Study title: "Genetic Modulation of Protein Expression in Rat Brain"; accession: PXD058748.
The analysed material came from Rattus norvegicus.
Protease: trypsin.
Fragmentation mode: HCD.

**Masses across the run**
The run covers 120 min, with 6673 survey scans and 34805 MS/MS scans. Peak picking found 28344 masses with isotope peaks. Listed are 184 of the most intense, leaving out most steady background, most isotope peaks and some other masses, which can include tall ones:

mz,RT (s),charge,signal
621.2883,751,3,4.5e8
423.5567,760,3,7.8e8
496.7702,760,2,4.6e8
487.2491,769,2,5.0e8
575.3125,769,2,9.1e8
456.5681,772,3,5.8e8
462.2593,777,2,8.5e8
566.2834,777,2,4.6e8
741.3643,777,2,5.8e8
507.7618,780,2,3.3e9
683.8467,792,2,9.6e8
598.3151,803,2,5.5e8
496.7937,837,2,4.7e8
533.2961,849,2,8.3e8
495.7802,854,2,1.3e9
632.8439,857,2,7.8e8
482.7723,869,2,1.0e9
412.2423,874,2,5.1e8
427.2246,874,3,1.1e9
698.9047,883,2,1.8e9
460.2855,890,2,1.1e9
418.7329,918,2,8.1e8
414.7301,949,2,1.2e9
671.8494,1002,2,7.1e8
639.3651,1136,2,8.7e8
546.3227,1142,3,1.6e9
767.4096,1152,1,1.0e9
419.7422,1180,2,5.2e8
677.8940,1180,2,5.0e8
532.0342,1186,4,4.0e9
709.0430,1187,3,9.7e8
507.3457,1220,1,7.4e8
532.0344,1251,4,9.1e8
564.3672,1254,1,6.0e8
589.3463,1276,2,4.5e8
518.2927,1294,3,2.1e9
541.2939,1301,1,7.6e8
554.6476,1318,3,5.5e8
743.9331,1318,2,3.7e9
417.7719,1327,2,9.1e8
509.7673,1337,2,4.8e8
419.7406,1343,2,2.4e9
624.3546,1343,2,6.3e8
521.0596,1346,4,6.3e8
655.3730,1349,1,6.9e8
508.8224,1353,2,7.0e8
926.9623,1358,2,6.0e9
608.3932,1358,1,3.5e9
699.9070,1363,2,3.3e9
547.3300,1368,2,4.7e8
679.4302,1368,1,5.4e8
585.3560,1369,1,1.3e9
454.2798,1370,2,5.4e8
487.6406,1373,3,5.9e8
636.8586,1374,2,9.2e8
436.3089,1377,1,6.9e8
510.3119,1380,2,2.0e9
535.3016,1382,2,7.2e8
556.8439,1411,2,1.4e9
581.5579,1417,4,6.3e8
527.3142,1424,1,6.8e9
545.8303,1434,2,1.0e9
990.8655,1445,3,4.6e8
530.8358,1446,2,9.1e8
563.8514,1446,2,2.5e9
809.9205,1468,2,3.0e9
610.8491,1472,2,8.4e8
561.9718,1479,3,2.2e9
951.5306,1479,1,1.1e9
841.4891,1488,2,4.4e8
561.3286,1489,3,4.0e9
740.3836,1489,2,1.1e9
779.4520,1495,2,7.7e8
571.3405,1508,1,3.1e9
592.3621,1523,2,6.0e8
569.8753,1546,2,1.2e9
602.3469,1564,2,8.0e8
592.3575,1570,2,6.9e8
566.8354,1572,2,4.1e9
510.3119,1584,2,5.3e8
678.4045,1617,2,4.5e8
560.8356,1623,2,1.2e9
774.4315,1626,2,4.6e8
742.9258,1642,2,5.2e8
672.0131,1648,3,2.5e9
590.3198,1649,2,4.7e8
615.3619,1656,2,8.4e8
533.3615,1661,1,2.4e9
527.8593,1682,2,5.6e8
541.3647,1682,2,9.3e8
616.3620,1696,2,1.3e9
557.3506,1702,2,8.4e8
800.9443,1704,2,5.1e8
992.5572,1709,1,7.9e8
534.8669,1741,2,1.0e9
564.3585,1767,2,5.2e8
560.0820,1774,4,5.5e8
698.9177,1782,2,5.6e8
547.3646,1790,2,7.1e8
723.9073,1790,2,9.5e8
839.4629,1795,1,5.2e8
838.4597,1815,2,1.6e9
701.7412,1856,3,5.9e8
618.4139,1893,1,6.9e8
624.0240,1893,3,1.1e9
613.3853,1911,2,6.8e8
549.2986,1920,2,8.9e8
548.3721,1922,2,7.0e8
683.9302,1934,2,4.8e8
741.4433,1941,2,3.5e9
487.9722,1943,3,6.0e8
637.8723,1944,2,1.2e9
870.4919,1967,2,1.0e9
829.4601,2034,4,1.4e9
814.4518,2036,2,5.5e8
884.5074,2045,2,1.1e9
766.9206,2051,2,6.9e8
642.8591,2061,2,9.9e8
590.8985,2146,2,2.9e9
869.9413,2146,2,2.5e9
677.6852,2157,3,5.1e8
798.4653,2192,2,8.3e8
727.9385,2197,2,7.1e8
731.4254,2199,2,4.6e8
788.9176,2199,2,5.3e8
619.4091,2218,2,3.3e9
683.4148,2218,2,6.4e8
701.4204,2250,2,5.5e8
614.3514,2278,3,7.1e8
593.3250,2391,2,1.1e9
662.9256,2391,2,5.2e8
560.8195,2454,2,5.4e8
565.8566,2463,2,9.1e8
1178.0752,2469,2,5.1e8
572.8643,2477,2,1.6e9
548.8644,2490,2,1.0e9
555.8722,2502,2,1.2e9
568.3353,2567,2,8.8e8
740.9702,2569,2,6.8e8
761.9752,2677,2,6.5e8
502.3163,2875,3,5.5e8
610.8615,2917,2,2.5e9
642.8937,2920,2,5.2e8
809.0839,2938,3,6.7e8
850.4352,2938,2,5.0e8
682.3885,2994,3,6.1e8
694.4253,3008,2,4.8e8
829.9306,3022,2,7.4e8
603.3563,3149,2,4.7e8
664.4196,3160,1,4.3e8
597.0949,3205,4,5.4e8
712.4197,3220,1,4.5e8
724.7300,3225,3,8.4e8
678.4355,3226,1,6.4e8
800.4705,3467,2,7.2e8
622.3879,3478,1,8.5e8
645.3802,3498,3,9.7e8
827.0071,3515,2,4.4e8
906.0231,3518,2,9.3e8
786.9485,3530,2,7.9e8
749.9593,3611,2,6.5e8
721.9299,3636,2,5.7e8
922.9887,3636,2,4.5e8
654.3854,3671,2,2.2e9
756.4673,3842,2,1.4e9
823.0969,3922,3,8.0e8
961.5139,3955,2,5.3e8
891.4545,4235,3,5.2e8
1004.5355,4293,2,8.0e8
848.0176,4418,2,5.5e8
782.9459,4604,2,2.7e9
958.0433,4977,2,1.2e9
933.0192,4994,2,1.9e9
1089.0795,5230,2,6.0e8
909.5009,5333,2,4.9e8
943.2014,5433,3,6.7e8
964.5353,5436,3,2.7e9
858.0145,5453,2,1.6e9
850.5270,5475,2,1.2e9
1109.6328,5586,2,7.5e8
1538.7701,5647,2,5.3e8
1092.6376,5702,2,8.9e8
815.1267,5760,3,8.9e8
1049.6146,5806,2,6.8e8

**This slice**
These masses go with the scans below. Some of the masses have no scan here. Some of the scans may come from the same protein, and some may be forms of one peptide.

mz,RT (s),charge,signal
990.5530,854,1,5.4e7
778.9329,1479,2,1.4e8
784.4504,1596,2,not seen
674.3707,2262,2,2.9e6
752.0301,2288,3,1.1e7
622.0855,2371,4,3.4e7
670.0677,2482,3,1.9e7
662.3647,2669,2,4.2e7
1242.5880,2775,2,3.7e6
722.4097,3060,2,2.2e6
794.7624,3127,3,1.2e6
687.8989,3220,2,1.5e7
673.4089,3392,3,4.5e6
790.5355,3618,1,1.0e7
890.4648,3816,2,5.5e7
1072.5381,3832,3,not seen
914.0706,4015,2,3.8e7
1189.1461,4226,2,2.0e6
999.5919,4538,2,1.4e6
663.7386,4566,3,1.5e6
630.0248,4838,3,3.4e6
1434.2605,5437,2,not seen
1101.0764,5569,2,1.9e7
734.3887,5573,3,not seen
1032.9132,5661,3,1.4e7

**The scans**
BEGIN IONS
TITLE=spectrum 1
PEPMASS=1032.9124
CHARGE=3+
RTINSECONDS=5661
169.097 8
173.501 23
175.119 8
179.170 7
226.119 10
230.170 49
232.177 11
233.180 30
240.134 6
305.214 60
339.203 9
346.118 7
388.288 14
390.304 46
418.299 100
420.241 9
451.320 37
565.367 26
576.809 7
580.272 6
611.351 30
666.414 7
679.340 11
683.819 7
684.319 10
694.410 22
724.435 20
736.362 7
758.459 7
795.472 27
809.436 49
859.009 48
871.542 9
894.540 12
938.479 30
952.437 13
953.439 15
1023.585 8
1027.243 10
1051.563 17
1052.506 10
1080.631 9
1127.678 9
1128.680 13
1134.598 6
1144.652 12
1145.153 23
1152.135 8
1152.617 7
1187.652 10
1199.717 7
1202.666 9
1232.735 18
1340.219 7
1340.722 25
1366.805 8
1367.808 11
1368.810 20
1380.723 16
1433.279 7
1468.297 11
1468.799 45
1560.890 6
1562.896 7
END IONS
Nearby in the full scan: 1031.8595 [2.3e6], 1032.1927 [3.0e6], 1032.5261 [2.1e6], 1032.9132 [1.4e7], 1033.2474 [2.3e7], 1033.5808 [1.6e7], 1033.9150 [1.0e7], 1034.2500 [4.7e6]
Match: [+304.2071]-LFEDELTLDNLTRPQLVALC[+57.0215]K[+304.2071]
Estimated probability: 99%
Source protein: Mitochondrial proton/calcium exchanger protein (Letm1, Q5XIN6)
Peak labels: internal PQ (226.119), tag ion (305.214), internal PQL (339.203), a1 (390.304), b1 (418.299), y1 (451.320), b2 (565.367), y2 (611.351), a3 (666.414), b3 (694.410), y3 (724.435), y4 (795.472), b4 (809.436), y12^2 (859.009), y5 (894.540), b5 (938.479), y15^2 (1023.585), precursor-NH3^3 (1027.243), b6 (1051.563), b7-H2O (1134.598), y17^2 (1144.652), y17^2 isotope (1145.153), b7 (1152.617), y8 (1232.735), y20^2 (1340.219), b9 (1380.723)

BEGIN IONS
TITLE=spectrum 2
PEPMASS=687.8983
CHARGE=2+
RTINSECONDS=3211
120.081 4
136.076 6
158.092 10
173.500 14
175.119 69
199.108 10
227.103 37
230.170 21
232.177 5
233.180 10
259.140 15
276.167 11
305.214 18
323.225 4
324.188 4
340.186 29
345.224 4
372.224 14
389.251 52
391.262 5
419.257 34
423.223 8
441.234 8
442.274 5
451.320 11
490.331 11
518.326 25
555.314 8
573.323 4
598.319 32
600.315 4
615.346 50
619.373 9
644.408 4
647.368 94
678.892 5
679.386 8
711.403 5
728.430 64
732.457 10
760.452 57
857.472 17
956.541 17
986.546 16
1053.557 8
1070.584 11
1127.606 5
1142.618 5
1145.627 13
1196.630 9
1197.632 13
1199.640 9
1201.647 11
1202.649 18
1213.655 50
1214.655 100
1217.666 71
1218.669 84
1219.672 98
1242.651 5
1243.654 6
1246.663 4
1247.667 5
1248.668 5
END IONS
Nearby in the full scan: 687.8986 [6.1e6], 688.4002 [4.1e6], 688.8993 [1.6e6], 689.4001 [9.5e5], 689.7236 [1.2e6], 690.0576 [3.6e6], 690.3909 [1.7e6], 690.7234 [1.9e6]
Match: [+304.2071]-NVEIPELTR
Estimated probability: 99%
Source protein: MMS19 nucleotide excision repair protein (Mms19, M0R6T4)
Peak labels: y1-NH3 (158.092), y1 (175.119), internal PE-CO (199.108), internal PE (227.103), y2-NH3 (259.140), y2 (276.167), tag ion (305.214), internal EIP (340.186), y3-NH3 (372.224), y3 (389.251), a1 (391.262), b1 (419.257), internal PELT (441.234), a2 (490.331), b2 (518.326), y5-NH3 (598.319), y5 (615.346), a3 (619.373), b3 (647.368), precursor-H2O^2 (678.892), precursor-NH3^2 (679.386), y6-NH3 (711.403), y6 (728.430), a4 (732.457), b4 (760.452), y7 (857.472), y8 (956.541), b6 (986.546)

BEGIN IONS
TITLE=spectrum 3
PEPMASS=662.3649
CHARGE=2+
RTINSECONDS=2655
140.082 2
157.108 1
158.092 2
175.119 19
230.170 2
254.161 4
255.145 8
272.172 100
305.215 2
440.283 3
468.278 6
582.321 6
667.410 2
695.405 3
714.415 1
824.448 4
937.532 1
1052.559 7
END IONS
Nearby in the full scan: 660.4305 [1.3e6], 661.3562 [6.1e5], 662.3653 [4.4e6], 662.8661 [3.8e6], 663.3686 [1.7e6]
Match: [+304.2071]-YNIELDPR
Estimated probability: 99%
Source protein: Casein kinase II subunit alpha (Csnk2a1, P19139)
Peak labels: y1-H2O (157.108), y1-NH3 (158.092), y1 (175.119), y2-H2O (254.161), y2-NH3 (255.145), y2 (272.172), tag ion (305.215), a1 (440.283), b1 (468.278), b2 (582.321), a3 (667.410), b3 (695.405), b4 (824.448), b5 (937.532), b6 (1052.559)

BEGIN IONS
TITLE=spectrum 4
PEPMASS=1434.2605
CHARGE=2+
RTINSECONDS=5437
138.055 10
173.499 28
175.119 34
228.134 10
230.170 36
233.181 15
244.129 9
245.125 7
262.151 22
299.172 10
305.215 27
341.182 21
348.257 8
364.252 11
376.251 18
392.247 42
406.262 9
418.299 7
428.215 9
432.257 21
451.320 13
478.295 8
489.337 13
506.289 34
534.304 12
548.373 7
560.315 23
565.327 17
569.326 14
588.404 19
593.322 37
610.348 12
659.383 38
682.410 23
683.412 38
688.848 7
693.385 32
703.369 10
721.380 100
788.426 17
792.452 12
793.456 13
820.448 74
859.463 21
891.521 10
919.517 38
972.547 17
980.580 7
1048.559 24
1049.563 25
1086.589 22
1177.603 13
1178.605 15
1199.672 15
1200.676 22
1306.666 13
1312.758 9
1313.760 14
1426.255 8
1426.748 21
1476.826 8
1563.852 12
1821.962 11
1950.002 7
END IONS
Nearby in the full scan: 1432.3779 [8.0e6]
Match: [+304.2071]-SNSQVVEEQSYLLNIAEVQAVSR
Estimated probability: 99%
Source protein: E3 ubiquitin-protein ligase TRIM32 (Trim32, Q66H79)
Peak labels: y1 (175.119), internal QV (228.134), y2-NH3 (245.125), y2 (262.151), internal NIA (299.172), tag ion (305.215), a1 (364.252), b1 (392.247), internal NIAE (428.215), y4 (432.257), a2 (478.295), b2 (506.289), y5 (560.315), a3 (565.327), b3 (593.322), y6 (659.383), a4 (693.385), b4-H2O (703.369), b4 (721.380), y7 (788.426), a5 (792.452), b5 (820.448), y8 (859.463), a6 (891.521), b6 (919.517), y9 (972.547), b7 (1048.559), b7 isotope (1049.563), y10 (1086.589), b8 (1177.603), b8 isotope (1178.605), y11 (1199.672), y11 isotope (1200.676), y12 (1312.758), y12 isotope (1313.760)

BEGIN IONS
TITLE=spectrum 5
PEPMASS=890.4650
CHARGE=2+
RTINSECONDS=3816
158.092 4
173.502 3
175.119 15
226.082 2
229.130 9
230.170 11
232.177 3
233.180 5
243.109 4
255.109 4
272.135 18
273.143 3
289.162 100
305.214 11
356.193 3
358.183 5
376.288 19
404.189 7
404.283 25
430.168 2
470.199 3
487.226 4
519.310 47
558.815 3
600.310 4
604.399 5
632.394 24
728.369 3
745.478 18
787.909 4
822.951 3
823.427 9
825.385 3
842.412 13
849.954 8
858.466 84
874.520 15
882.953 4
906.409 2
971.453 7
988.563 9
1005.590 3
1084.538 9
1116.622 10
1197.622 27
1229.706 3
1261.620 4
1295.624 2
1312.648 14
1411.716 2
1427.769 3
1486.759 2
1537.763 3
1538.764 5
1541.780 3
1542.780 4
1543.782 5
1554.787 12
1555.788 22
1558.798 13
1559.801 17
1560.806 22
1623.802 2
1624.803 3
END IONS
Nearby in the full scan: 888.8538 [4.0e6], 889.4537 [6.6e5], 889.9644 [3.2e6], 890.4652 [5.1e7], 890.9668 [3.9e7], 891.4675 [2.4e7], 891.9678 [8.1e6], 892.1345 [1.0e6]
Match: [+304.2071]-VDILENQLM[+15.9949]DNR
Estimated probability: 99%
Source protein: Glutathione S-transferase Mu 7 (Gstm7, P08009)
Peak labels: y1-NH3 (158.092), y1 (175.119), internal NQ (243.109), y2-NH3 (272.135), y2 (289.162), tag ion (305.214), internal NQL (356.193), a1 (376.288), y3 (404.189), b1 (404.283), y4-CH4SO (487.226), b2 (519.310), y5-CH4SO (600.310), a3 (604.399), b3 (632.394), y6-CH4SO (728.369), b4 (745.478), y7-CH4SO (842.412), precursor-CH4SO^2 (858.466), b5 (874.520), y7 (906.409), y8-CH4SO (971.453), b6 (988.563), y9-CH4SO (1084.538), b7 (1116.622), y10-CH4SO (1197.622), b8 (1229.706), y10 (1261.620), y11-CH4SO (1312.648), b10-CH4SO (1427.769)

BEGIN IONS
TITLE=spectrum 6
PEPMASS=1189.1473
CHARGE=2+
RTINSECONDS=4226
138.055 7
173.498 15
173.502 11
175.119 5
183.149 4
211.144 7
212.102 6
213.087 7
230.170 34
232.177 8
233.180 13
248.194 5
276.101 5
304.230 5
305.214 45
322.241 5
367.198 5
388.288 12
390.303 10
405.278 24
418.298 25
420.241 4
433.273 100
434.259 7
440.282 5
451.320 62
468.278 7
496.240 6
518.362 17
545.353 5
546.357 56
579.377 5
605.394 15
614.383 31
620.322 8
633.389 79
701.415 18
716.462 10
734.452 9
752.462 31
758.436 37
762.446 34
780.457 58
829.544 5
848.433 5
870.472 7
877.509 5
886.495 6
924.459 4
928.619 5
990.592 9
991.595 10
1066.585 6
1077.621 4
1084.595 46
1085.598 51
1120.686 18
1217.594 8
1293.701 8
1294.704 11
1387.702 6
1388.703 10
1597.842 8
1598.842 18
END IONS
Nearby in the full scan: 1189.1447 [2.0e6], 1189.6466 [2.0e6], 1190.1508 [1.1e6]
Match: [+304.2071]-QLSFPLSSEPTQGSYK[+304.2071]
Estimated probability: 99%
Source protein: Alpha-2-macroglobulin (A2m, P06238)
Peak labels: internal PL-CO (183.149), internal PL (211.144), tag ion (305.214), a1 (405.278), b1 (433.273), y1 (451.320), a2 (518.362), b2 (546.357), a3 (605.394), y2 (614.383), b3 (633.389), y3 (701.415), a4 (752.462), y4 (758.436), b4-H2O (762.446), b4 (780.457), b5 (877.509), y5 (886.495), b6 (990.592), b6 isotope (991.595), y7-H2O (1066.585), b7 (1077.621), y7 (1084.595), y7 isotope (1085.598), b9 (1293.701), b9 isotope (1294.704), y10 (1387.702), y12 (1597.842)

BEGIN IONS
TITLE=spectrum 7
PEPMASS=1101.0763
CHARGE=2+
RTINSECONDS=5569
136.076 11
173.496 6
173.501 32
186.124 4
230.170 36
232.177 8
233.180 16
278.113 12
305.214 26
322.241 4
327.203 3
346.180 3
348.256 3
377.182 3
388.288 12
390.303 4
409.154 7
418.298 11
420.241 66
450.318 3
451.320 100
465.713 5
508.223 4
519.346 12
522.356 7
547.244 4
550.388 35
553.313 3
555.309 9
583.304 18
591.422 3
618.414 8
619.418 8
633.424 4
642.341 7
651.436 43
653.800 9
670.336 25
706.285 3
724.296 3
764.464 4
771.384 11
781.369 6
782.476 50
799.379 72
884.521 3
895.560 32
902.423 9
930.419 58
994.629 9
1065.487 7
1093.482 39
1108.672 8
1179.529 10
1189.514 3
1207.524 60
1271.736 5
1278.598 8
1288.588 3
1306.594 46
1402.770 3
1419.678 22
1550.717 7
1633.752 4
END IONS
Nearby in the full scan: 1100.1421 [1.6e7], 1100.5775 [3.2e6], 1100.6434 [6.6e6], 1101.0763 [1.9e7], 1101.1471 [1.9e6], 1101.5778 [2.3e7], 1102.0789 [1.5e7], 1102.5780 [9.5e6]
Match: [+304.2071]-DYSEMYNVIMTVK[+304.2071]
Estimated probability: 99%
Source protein: Sodium-dependent neutral amino acid transporter SLC6A17 (Slc6a17, P31662)
Peak labels: Imm-Y (136.076), internal YN (278.113), tag ion (305.214), internal NVI (327.203), internal IMT (346.180), internal YNV (377.182), internal MYN (409.154), b1 (420.241), y1 (451.320), internal MYNV (508.223), y2 (550.388), a2 (555.309), b2 (583.304), y3-H2O (633.424), a3 (642.341), y3 (651.436), b3 (670.336), y4-H2O (764.464), a4 (771.384), b4-H2O (781.369), y4 (782.476), b4 (799.379), y5 (895.560), a5 (902.423), b5 (930.419), y6 (994.629), a6 (1065.487), b6 (1093.482), y7 (1108.672), a7 (1179.529), b7-H2O (1189.514), b7 (1207.524), y8 (1271.736), a8 (1278.598), b8-H2O (1288.588), b8 (1306.594), y9 (1402.770), b9 (1419.678), b10 (1550.717), b11-H2O (1633.752)

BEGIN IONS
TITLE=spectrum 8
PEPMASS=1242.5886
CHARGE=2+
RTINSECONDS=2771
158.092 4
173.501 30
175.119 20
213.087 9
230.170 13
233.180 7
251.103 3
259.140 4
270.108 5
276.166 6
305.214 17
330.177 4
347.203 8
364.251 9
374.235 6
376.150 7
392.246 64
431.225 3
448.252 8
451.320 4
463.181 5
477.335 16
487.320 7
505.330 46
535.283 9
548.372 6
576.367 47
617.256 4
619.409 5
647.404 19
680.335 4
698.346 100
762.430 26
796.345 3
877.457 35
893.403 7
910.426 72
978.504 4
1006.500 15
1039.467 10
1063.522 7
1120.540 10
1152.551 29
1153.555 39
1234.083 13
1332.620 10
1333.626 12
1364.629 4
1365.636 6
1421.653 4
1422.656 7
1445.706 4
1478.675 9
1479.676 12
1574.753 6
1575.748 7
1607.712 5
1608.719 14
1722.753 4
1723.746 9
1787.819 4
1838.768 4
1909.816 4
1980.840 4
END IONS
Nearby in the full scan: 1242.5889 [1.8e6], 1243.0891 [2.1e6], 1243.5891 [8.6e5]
Match: [+304.2071]-SLAADDEGGPDLEPDYSTATR
Estimated probability: 99%
Source protein: Splicing regulator ARVCF (Arvcf, B4F7F3)
Peak labels: y1-NH3 (158.092), y1 (175.119), internal PD (213.087), internal YS (251.103), y2-NH3 (259.140), internal GPD (270.108), y2 (276.166), tag ion (305.214), y3-NH3 (330.177), y3 (347.203), a1 (364.251), internal PDY (376.150), b1 (392.246), y4-NH3 (431.225), y4 (448.252), internal PDYS (463.181), a2 (477.335), b2-H2O (487.320), b2 (505.330), y5 (535.283), a3 (548.372), b3 (576.367), a4 (619.409), b4 (647.404), y6-H2O (680.335), y6 (698.346), b5 (762.430), y7-NH3 (796.345), b6 (877.457), y8-NH3 (893.403), y8 (910.426), a7 (978.504), b7 (1006.500), y9 (1039.467), b8 (1063.522), b9 (1120.540), y10 (1152.551), y10 isotope (1153.555), precursor-NH3^2 (1234.083), b11 (1332.620), b11 isotope (1333.626), y12 (1364.629), y12 isotope (1365.636), y13 (1421.653), b12 (1445.706), y14 (1478.675), y14 isotope (1479.676), b13 (1574.753), b13 isotope (1575.748), y15 (1607.712), y16 (1722.753)

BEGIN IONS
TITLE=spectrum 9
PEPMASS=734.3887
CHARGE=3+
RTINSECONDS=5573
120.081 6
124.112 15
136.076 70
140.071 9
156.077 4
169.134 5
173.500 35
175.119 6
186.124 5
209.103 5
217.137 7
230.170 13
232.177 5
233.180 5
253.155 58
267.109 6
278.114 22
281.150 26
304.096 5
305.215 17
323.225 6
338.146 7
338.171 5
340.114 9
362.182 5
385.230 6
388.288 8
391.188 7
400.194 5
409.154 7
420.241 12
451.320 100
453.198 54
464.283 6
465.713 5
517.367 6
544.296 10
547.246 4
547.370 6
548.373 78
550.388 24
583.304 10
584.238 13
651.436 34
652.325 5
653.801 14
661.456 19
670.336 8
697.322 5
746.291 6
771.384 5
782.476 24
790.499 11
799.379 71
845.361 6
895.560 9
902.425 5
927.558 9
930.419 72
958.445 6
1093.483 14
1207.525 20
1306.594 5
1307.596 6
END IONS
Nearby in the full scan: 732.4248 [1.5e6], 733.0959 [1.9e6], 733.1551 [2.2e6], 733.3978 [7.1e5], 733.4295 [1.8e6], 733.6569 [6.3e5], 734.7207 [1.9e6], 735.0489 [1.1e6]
Same neutral mass as scan 7, in a different charge state and at about the same time. Recurring here: that scan's b6, b7, b8, y1, y2, y3, y4 and y5.
Match: [+304.2071]-DYSEMYNVIMTVK[+304.2071]
Estimated probability: 99%
Source protein: Sodium-dependent neutral amino acid transporter SLC6A17 (Slc6a17, P31662)
Peak labels: Imm-Y (136.076), internal YN (278.114), tag ion (305.215), internal MYN (409.154), b1 (420.241), y1 (451.320), y2 (550.388), b2 (583.304), y3 (651.436), b3-H2O (652.325), b3 (670.336), a4 (771.384), y4 (782.476), b4 (799.379), y5 (895.560), a5 (902.425), b5 (930.419), b6 (1093.483), b7 (1207.525), b8 (1306.594), b8 isotope (1307.596)

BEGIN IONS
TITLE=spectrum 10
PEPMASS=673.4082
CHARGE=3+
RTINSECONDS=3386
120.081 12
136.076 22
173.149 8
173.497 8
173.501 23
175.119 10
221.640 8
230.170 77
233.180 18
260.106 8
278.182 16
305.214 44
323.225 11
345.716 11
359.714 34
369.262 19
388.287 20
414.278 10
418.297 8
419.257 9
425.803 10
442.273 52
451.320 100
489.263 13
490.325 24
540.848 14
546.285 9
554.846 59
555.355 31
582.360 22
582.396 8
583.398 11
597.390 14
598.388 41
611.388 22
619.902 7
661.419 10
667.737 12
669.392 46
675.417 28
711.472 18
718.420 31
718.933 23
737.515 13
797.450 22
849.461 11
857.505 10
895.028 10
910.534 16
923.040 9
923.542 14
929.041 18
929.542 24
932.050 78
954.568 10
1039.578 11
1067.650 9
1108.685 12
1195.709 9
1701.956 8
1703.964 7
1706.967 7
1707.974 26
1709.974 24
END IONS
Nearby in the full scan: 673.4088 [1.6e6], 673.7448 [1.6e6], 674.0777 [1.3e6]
Match: [+304.2071]-K[+304.2071]LEELQSMK[+304.2071]
Estimated probability: 99%
Source protein: Protein piccolo (Pclo, Q9JKS6)
Peak labels: tag ion (305.214), b1^2 (369.262), b2^2 (425.803), y1 (451.320), b3^2 (490.325), b4^2 (554.846), y2 (582.360), b5^2 (611.388), precursor-NH3^3 (667.737), y3 (669.392), b6^2 (675.417), b7^2 (718.933), b1 (737.515), y4 (797.450), y5 (910.534), y6 (1039.578), b4 (1108.685)

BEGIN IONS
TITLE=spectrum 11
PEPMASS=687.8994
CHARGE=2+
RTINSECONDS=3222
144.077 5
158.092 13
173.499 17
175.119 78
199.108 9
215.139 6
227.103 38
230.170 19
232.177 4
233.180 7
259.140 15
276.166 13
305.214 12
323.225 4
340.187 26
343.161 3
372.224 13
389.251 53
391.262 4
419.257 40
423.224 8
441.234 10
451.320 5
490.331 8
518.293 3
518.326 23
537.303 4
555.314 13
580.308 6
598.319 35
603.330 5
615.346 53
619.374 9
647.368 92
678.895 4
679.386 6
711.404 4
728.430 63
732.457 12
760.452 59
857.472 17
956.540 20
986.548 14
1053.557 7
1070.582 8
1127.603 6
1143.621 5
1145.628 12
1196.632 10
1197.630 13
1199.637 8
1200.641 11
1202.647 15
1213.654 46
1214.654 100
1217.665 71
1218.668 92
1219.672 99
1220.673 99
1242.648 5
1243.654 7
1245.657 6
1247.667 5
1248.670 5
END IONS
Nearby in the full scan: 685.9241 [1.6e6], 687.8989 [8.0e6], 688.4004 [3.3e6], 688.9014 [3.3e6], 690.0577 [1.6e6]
Same precursor as scan 2 and at about the same time. The peaks in common include that scan's b6, y1, y2, y3, y5, y6, y7 and y8.
Match: [+304.2071]-NVEIPELTR
Estimated probability: 99%
Source protein: MMS19 nucleotide excision repair protein (Mms19, M0R6T4)
Peak labels: y1-NH3 (158.092), y1 (175.119), internal PE-CO (199.108), internal LT (215.139), internal PE (227.103), y2-NH3 (259.140), y2 (276.166), tag ion (305.214), internal EIP (340.187), y3-NH3 (372.224), y3 (389.251), a1 (391.262), b1 (419.257), internal PELT (441.234), a2 (490.331), y4 (518.293), b2 (518.326), y5-NH3 (598.319), y5 (615.346), a3 (619.374), b3 (647.368), precursor-H2O^2 (678.895), precursor-NH3^2 (679.386), y6-NH3 (711.404), y6 (728.430), a4 (732.457), b4 (760.452), y7 (857.472), y8 (956.540), b6 (986.548)

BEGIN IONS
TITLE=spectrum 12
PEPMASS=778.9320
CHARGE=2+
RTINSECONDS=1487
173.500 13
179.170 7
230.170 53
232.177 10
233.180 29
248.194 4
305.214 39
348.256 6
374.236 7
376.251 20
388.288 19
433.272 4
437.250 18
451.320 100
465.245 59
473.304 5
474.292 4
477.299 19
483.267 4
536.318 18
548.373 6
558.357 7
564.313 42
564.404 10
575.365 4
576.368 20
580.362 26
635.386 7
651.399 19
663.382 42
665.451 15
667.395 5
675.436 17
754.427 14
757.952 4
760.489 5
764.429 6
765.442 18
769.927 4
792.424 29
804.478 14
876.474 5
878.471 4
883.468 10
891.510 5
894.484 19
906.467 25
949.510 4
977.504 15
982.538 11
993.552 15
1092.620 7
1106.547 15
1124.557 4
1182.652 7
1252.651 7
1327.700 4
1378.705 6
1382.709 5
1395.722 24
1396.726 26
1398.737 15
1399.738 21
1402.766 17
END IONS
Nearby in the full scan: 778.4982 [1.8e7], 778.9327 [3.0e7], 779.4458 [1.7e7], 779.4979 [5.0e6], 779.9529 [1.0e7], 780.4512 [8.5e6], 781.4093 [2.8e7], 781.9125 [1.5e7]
Match: [+304.2071]-C[+57.0215]VVENAEK[+304.2071]
Estimated probability: 99%
Source protein: Sodium-dependent neutral amino acid transporter SLC6A17 (Slc6a17, P31662)
Peak labels: tag ion (305.214), a1 (437.250), y1 (451.320), b1 (465.245), a2 (536.318), b2 (564.313), y2 (580.362), a3 (635.386), y3 (651.399), b3 (663.382), a4 (764.429), y4 (765.442), precursor-H2O^2 (769.927), b4 (792.424), y5-H2O (876.474), a5 (878.471), y5 (894.484), b5 (906.467), a6 (949.510), b6 (977.504), y6 (993.552), y7 (1092.620), b7 (1106.547)
Probably mixed in: [+304.2071]-ATVVESSEK[+304.2071] (2+, m/z 779.45): b2 (477.299), b3 (576.368), y3 (667.395), b4 (675.436), y4 (754.427), b5 (804.478), y5 (883.468), b6 (891.510), y6 (982.538), y8 (1182.652)

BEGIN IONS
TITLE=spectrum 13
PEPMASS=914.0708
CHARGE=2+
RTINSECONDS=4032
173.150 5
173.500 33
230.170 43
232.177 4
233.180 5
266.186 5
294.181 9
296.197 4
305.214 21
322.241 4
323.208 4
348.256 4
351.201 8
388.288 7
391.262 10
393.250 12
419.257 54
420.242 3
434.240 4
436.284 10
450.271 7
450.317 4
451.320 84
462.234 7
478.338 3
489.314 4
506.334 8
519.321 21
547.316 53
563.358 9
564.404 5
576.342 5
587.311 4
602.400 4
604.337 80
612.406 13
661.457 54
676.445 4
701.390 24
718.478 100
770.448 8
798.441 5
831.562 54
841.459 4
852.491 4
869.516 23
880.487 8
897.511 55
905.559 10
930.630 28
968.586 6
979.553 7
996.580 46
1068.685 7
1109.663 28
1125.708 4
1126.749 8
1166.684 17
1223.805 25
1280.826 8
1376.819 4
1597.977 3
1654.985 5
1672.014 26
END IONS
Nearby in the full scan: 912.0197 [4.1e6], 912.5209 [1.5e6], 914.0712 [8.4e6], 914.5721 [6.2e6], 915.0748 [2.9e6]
Match: [+304.2071]-NQGPPVVLGPIK[+304.2071]
Estimated probability: 99%
Source protein: Microtubule-associated protein 6 (Map6, Q63560)
Peak labels: internal PPV (294.181), internal PVV (296.197), tag ion (305.214), internal GPPV (351.201), a1 (391.262), internal PPVV (393.250), b1 (419.257), y1 (451.320), internal PPVVL (506.334), a2 (519.321), b2 (547.316), internal PPVVLG (563.358), y2 (564.404), a3 (576.342), b3-NH3 (587.311), b3 (604.337), y9^2 (612.406), y3 (661.457), b4 (701.390), y4 (718.478), a5 (770.448), b5 (798.441), y5 (831.562), a6 (869.516), b6-NH3 (880.487), b6 (897.511), precursor-NH3^2 (905.559), y6 (930.630), a7 (968.586), b7-NH3 (979.553), b7 (996.580), b8 (1109.663), y8 (1126.749), b9 (1166.684), y9 (1223.805), y10 (1280.826), b11 (1376.819)

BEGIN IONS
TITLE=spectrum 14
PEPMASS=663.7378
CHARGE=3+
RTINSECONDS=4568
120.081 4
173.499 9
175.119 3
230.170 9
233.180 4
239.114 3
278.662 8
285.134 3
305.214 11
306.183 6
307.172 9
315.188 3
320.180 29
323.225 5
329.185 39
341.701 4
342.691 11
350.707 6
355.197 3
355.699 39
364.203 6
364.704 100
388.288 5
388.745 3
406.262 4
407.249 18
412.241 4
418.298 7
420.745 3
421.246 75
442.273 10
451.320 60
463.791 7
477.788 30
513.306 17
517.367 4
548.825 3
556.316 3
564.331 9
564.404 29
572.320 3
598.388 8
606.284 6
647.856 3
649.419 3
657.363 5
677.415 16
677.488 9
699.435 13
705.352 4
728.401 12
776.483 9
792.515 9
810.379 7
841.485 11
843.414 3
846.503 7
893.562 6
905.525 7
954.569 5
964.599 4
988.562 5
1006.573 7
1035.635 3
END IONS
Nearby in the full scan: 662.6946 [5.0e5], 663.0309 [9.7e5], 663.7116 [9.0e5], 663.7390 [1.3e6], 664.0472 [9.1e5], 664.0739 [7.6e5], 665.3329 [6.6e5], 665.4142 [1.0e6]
Match: [+304.2071]-HNTALLAATDLLK[+304.2071]
Estimated probability: 99%
Source protein: Ubiquinone biosynthesis monooxygenase COQ6, mitochondrial (Coq6, Q68FU7)
Peak labels: b2^2 (278.662), tag ion (305.214), b3-H2O^2 (320.180), b3^2 (329.185), b4-H2O^2 (355.699), b4^2 (364.704), b5-H2O^2 (412.241), b5^2 (421.246), b1 (442.273), y1 (451.320), b6^2 (477.788), b7^2 (513.306), b8^2 (548.825), b2 (556.316), y2 (564.404), b10-H2O^2 (647.856), b3 (657.363), y3 (677.488), b4 (728.401), y4 (792.515), b5 (841.485), y5 (893.562), b6 (954.569), y6 (964.599), y7 (1035.635)

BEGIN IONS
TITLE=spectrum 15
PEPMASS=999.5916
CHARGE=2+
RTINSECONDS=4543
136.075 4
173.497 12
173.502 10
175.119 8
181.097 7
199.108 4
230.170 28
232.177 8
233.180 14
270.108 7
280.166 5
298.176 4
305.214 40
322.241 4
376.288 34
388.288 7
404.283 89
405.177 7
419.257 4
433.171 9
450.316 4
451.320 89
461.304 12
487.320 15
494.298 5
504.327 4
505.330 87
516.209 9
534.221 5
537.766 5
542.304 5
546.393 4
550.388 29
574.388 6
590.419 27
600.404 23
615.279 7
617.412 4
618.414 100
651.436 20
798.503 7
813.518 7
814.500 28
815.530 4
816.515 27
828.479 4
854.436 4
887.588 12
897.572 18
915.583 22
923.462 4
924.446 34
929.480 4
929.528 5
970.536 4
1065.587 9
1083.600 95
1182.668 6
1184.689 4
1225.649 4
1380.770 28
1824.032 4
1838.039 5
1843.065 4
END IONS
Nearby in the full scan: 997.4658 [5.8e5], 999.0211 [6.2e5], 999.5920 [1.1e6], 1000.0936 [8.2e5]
Match: [+304.2071]-VTLPTVPGDYTVK[+304.2071]
Estimated probability: 99%
Source protein: Alpha-2-macroglobulin (A2m, P06238)
Peak labels: Imm-Y (136.075), internal PT-H2O (181.097), internal PT (199.108), internal PGD (270.108), internal PTV-H2O (280.166), internal PTV (298.176), tag ion (305.214), a1 (376.288), b1 (404.283), internal PGDY (433.171), y1 (451.320), b2-H2O (487.320), b2 (505.330), internal PGDYT (534.221), y7^2 (542.304), y2 (550.388), a3 (590.419), b3-H2O (600.404), b3 (618.414), y3 (651.436), b5-H2O (798.503), y4 (814.500), b5 (816.515), a6 (887.588), b6-H2O (897.572), b6 (915.583), y5 (929.528), y7-H2O (1065.587), y7 (1083.600), y8 (1182.668), b9 (1184.689), y10 (1380.770)

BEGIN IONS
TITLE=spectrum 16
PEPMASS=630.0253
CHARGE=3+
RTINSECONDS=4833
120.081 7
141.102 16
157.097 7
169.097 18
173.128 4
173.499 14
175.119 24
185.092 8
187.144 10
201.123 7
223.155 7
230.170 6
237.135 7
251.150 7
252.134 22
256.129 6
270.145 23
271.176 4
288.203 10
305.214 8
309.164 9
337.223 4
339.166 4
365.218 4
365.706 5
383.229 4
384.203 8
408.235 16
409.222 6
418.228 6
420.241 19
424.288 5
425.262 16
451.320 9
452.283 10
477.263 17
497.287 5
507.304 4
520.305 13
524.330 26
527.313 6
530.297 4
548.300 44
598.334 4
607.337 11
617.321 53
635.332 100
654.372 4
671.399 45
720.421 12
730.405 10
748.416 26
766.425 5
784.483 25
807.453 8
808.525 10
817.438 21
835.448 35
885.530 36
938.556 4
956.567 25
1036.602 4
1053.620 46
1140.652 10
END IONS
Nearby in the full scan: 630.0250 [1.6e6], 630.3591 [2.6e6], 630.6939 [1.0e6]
Match: [+304.2071]-DGASLSPATLFVHIR
Estimated probability: 99%
Source protein: Phosphoinositide phospholipase C (Plcd3, A0ABK0LMR7)
Peak labels: Imm-F (120.081), internal PA-CO (141.102), internal SP-CO (157.097), internal PA (169.097), internal SL-CO (173.128), y1 (175.119), internal SP (185.092), internal SL (201.123), internal HI-CO (223.155), internal VH (237.135), internal HI (251.150), internal PAT-H2O (252.134), internal SPA (256.129), internal PAT (270.145), y2-NH3 (271.176), y2 (288.203), tag ion (305.214), internal PATL (383.229), internal FVH (384.203), y3-NH3 (408.235), b1 (420.241), y3 (425.262), b2 (477.263), internal LFVH (497.287), y4-NH3 (507.304), a3 (520.305), y4 (524.330), y9^2 (527.313), internal PATLF (530.297), b3 (548.300), a4 (607.337), b4-H2O (617.321), b4 (635.332), y5-NH3 (654.372), y5 (671.399), a5 (720.421), b5-H2O (730.405), b5 (748.416), y6 (784.483), a6 (807.453), b6-H2O (817.438), b6 (835.448), y7 (885.530), y8-H2O (938.556), y8 (956.567), y9-NH3 (1036.602), y9 (1053.620), y10 (1140.652)

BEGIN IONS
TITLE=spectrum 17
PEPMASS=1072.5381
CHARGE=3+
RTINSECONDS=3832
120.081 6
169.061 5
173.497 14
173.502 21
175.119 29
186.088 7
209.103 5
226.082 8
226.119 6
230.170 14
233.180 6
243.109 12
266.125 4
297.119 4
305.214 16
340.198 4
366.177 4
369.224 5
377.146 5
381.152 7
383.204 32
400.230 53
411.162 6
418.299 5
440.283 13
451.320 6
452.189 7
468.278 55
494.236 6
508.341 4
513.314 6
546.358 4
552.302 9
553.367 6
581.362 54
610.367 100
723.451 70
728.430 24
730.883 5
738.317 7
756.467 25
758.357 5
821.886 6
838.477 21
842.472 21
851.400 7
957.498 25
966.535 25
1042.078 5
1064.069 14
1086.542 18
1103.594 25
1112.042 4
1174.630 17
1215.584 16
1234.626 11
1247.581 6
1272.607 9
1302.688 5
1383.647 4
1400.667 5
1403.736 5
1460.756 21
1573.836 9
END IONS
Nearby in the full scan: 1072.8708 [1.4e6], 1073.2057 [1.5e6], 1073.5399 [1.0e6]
Match: [+304.2071]-YIFNDEEGQNQLGTQAHQDIPLPQR
Estimated probability: 99%
Source protein: Glutamate receptor ionotropic, NMDA 3A (Grin3a, Q9R1M7)
Peak labels: Imm-F (120.081), y1 (175.119), internal GQ (186.088), internal AH (209.103), internal PQ (226.119), internal QN (243.109), internal HQ (266.125), tag ion (305.214), internal FND (377.146), internal HQD (381.152), y3-NH3 (383.204), y3 (400.230), a1 (440.283), internal AHQD (452.189), b1 (468.278), internal HQDI (494.236), y4 (513.314), y9^2 (552.302), a2 (553.367), b2 (581.362), y5 (610.367), y6 (723.451), b3 (728.430), y13^2 (730.883), y7 (838.477), b4 (842.472), b5 (957.498), y8 (966.535), b6 (1086.542), y9 (1103.594), y10 (1174.630), b7 (1215.584), b8 (1272.607), y11 (1302.688), b9-NH3 (1383.647), b9 (1400.667), y12 (1403.736), y13 (1460.756), y14 (1573.836)

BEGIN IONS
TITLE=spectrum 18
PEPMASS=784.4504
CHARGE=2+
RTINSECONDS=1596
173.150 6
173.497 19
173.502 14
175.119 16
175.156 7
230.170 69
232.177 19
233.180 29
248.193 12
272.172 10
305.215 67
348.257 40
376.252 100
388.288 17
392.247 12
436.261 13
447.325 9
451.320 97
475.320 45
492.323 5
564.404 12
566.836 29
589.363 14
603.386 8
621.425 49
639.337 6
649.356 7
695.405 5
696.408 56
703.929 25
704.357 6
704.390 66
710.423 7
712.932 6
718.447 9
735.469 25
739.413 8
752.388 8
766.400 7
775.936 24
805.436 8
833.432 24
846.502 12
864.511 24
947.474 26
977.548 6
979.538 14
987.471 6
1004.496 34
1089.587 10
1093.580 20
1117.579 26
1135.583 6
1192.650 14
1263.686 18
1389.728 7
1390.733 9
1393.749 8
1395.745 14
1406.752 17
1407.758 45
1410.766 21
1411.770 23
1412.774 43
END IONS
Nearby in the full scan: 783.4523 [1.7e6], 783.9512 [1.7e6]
Match: [+304.2071]-AVNDENGLK[+304.2071]
Estimated probability: 99%
Source protein: EBNA1 binding protein 2 (Ebna1bp2, M0RDZ0)
Peak labels: tag ion (305.215), a1 (348.257), b1 (376.252), a2 (447.325), y1 (451.320), b2 (475.320), y2 (564.404), b3 (589.363), y3 (621.425), b4 (704.390), y4-NH3 (718.447), y4 (735.469), precursor-NH3^2 (775.936), a5 (805.436), b5 (833.432), y5-H2O (846.502), y5 (864.511), b6 (947.474), y6 (979.538), b7-NH3 (987.471), b7 (1004.496), a8 (1089.587), y7 (1093.580), b8 (1117.579), y8 (1192.650)

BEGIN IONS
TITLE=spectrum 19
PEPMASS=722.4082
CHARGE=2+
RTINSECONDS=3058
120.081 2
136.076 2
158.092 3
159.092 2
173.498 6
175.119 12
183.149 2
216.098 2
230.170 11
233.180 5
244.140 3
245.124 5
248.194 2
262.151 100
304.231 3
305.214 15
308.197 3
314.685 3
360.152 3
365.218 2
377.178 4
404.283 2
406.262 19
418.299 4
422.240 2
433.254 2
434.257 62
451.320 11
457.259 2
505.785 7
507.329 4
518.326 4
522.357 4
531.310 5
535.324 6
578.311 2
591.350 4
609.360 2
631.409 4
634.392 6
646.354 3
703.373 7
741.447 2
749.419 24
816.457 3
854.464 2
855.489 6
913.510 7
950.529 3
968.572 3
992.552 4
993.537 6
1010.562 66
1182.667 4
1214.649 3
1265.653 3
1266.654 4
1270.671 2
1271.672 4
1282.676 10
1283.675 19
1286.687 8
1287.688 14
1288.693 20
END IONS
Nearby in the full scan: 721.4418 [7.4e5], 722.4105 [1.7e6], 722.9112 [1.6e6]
Match: [+304.2071]-EPPLGGLVDSR
Estimated probability: 99%
Source protein: SHC-transforming protein 2 (Shc2, O70142)
Peak labels: y1-NH3 (158.092), y1 (175.119), y2-H2O (244.140), y2-NH3 (245.124), y2 (262.151), tag ion (305.214), internal PPL (308.197), y3-NH3 (360.152), internal PPLG (365.218), y3 (377.178), a1 (406.262), internal PPLGG (422.240), b1 (434.257), y9^2 (457.259), y10^2 (505.785), b2 (531.310), internal PPLGGL (535.324), y6 (646.354), y7 (703.373), b4 (741.447), y8 (816.457), b6 (855.489), y9 (913.510), b7 (968.572), y10-H2O (992.552), y10-NH3 (993.537), y10 (1010.562), b9 (1182.667)

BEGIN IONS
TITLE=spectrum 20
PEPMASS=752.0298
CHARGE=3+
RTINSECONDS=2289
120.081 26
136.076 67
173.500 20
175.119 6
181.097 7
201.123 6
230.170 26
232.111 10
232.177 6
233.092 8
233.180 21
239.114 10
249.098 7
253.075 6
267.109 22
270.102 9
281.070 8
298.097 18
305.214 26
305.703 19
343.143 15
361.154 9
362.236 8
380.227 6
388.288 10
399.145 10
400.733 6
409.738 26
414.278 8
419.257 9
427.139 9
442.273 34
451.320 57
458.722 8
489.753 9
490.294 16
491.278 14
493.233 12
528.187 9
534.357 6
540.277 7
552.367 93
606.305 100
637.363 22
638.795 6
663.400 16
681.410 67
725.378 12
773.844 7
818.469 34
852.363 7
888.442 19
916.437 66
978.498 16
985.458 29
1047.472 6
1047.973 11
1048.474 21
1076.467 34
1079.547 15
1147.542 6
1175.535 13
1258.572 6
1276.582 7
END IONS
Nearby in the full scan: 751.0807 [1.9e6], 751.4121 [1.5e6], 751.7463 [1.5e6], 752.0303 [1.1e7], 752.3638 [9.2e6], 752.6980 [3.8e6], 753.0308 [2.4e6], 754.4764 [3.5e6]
Match: [+304.2071]-GEDFYC[+57.0215]VTC[+57.0215]HETK[+304.2071]
Estimated probability: 99%
Source protein: Four and a half LIM domains protein 1 (Fhl1, Q9WUH4)
Peak labels: Imm-F (120.081), Imm-Y (136.076), internal VT (201.123), internal HE-CO (239.114), internal HE-H2O (249.098), internal HE (267.109), internal C[+57.0215]H-CO (270.102), internal C[+57.0215]H (298.097), tag ion (305.214), internal C[+57.0215]VT-H2O (343.143), internal C[+57.0215]VT (361.154), b1 (362.236), internal TC[+57.0215]H (399.145), y4-H2O^2 (400.733), y4^2 (409.738), internal C[+57.0215]HE (427.139), y1 (451.320), y5^2 (489.753), b2 (491.278), internal TC[+57.0215]HE (528.187), y2-H2O (534.357), y6^2 (540.277), y2 (552.367), b3 (606.305), y3-H2O (663.400), y3 (681.410), y4 (818.469), a5 (888.442), b5 (916.437), y5 (978.498), a6 (1048.474), b6 (1076.467), y6 (1079.547), a7 (1147.542), b7 (1175.535), b8-H2O (1258.572), b8 (1276.582)

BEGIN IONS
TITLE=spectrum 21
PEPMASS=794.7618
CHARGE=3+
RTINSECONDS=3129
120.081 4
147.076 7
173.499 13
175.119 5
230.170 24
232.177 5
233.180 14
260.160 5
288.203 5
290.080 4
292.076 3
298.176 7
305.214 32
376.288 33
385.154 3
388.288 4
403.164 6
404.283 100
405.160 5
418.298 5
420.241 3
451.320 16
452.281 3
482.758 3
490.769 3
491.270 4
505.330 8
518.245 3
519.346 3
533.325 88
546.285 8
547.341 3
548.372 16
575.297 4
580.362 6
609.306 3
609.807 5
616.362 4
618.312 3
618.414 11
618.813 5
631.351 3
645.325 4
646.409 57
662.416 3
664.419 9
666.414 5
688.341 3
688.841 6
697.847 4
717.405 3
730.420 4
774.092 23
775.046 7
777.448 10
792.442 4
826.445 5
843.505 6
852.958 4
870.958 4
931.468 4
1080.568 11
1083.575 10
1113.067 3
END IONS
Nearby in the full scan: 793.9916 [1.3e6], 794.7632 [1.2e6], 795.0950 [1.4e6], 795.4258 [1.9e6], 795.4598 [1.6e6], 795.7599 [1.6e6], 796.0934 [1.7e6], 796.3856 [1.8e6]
Match: [+304.2071]-LTFC[+57.0215]HQGSASVLDNPK[+304.2071]
Estimated probability: 90%
Source protein: dipeptidyl-peptidase IV (Dpp9, A0A8I6GBE0)
Peak labels: Imm-F (120.081), tag ion (305.214), b1 (418.298), y1 (451.320), b2 (519.346), b6^2 (546.285), y2 (548.372), b8-H2O^2 (609.306), b8^2 (618.312), y3 (662.416), b3 (666.414), b10-H2O^2 (688.341), y4 (777.448), b4 (826.445)

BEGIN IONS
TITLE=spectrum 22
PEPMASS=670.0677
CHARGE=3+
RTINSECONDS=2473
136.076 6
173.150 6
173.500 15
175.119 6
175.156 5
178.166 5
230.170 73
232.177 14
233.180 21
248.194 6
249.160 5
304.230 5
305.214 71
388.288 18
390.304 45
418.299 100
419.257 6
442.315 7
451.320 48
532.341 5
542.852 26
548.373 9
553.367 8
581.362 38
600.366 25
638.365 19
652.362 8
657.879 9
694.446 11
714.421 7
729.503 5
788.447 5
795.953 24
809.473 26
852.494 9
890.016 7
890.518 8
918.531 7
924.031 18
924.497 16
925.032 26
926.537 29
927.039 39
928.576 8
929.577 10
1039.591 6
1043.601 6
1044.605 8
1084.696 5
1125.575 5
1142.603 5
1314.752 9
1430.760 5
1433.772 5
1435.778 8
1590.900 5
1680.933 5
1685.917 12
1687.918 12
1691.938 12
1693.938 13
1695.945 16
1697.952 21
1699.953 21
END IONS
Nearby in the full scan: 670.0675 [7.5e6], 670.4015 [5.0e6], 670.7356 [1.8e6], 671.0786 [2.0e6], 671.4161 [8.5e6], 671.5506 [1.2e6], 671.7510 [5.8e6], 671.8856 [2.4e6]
Match: [+304.2071]-IYIDDSNK[+304.2071]K[+304.2071]
Estimated probability: 99%
Source protein: Phosphatidylinositol 5-phosphate 4-kinase type-2 alpha (Pip4k2a, Q9R0I8)
Peak labels: Imm-Y (136.076), tag ion (305.214), a1 (390.304), b1 (418.299), y2^2 (442.315), y1 (451.320), y4^2 (542.852), a2 (553.367), b2 (581.362), y5^2 (600.366), y6^2 (657.879), b3 (694.446), y7^2 (714.421), y8^2 (795.953), b4 (809.473), b5 (924.497), y4 (1084.696), b7 (1125.575), y6 (1314.752), y8 (1590.900)

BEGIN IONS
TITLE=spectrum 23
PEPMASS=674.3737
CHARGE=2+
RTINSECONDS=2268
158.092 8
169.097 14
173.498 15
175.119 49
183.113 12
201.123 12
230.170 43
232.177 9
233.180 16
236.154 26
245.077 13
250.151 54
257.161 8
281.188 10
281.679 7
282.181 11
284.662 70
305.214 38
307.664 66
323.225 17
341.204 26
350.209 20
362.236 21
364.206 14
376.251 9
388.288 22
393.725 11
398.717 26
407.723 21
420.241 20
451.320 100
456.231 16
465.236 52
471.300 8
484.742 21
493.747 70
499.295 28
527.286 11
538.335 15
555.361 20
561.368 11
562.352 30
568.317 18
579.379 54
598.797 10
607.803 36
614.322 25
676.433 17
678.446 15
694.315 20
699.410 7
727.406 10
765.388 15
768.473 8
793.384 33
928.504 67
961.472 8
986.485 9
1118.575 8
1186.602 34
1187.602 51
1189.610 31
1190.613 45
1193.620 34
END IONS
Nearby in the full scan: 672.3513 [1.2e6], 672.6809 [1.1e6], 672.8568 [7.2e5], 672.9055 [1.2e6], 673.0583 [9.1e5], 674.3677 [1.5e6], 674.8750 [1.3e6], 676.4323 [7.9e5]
Match: [+304.2071]-DC[+57.0215]GGVPALVR
Estimated probability: 99%
Source protein: Splicing regulator ARVCF (Arvcf, B4F7F3)
Peak labels: y1-NH3 (158.092), y1 (175.119), y2-NH3 (257.161), tag ion (305.214), b1 (420.241), y5-NH3 (538.335), y5 (555.361), b4 (694.315), a5 (765.388), y8 (768.473), b5 (793.384), y9 (928.504), b7 (961.472)

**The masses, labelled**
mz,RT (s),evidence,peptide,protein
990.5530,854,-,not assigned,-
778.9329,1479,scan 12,[+304.2071]-C[+57.0215]VVENAEK[+304.2071],Slc6a17
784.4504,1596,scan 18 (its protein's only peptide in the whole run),[+304.2071]-AVNDENGLK[+304.2071],Ebna1bp2 (rests on one peptide)
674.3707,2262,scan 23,[+304.2071]-DC[+57.0215]GGVPALVR,Arvcf
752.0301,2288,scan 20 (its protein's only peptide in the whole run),[+304.2071]-GEDFYC[+57.0215]VTC[+57.0215]HETK[+304.2071],Fhl1 (rests on one peptide)
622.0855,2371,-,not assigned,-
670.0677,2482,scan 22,[+304.2071]-IYIDDSNK[+304.2071]K[+304.2071],Pip4k2a
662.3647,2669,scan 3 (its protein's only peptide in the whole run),[+304.2071]-YNIELDPR,Csnk2a1 (rests on one peptide)
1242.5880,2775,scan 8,[+304.2071]-SLAADDEGGPDLEPDYSTATR,Arvcf
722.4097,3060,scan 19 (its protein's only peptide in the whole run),[+304.2071]-EPPLGGLVDSR,Shc2 (rests on one peptide)
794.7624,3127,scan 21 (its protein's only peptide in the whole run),[+304.2071]-LTFC[+57.0215]HQGSASVLDNPK[+304.2071],Dpp9 (rests on one peptide)
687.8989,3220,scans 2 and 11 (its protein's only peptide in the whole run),[+304.2071]-NVEIPELTR,Mms19 (rests on one peptide)
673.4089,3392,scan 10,[+304.2071]-K[+304.2071]LEELQSMK[+304.2071],Pclo
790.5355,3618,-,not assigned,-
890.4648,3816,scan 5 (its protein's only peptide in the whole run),[+304.2071]-VDILENQLM[+15.9949]DNR,Gstm7 (rests on one peptide)
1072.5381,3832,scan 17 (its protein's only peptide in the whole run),[+304.2071]-YIFNDEEGQNQLGTQAHQDIPLPQR,Grin3a (rests on one peptide)
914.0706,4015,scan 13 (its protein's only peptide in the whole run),[+304.2071]-NQGPPVVLGPIK[+304.2071],Map6 (rests on one peptide)
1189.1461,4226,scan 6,[+304.2071]-QLSFPLSSEPTQGSYK[+304.2071],A2m
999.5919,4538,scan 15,[+304.2071]-VTLPTVPGDYTVK[+304.2071],A2m
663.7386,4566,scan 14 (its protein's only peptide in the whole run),[+304.2071]-HNTALLAATDLLK[+304.2071],Coq6 (rests on one peptide)
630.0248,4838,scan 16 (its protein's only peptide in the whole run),[+304.2071]-DGASLSPATLFVHIR,Plcd3 (rests on one peptide)
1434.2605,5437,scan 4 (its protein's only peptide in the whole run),[+304.2071]-SNSQVVEEQSYLLNIAEVQAVSR,Trim32 (rests on one peptide)
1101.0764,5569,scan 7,[+304.2071]-DYSEMYNVIMTVK[+304.2071],Slc6a17
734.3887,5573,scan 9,[+304.2071]-DYSEMYNVIMTVK[+304.2071],Slc6a17
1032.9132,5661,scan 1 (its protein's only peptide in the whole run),[+304.2071]-LFEDELTLDNLTRPQLVALC[+57.0215]K[+304.2071],Letm1 (rests on one peptide)

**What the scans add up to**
- Scans 6 and 15: 2 peptides of Alpha-2-macroglobulin (A2m, P06238). These scans cover residues 192-207 and 1301-1313 of its 1472 residues.
- Scans 7, 9 and 12: 2 peptides of Sodium-dependent neutral amino acid transporter SLC6A17 (Slc6a17, P31662). These scans cover residues 366-373 and 401-413 of its 727 residues.
- Scans 8 and 23: 2 peptides of Splicing regulator ARVCF (Arvcf, B4F7F3). These scans cover residues 268-288 and 442-451 of its 973 residues.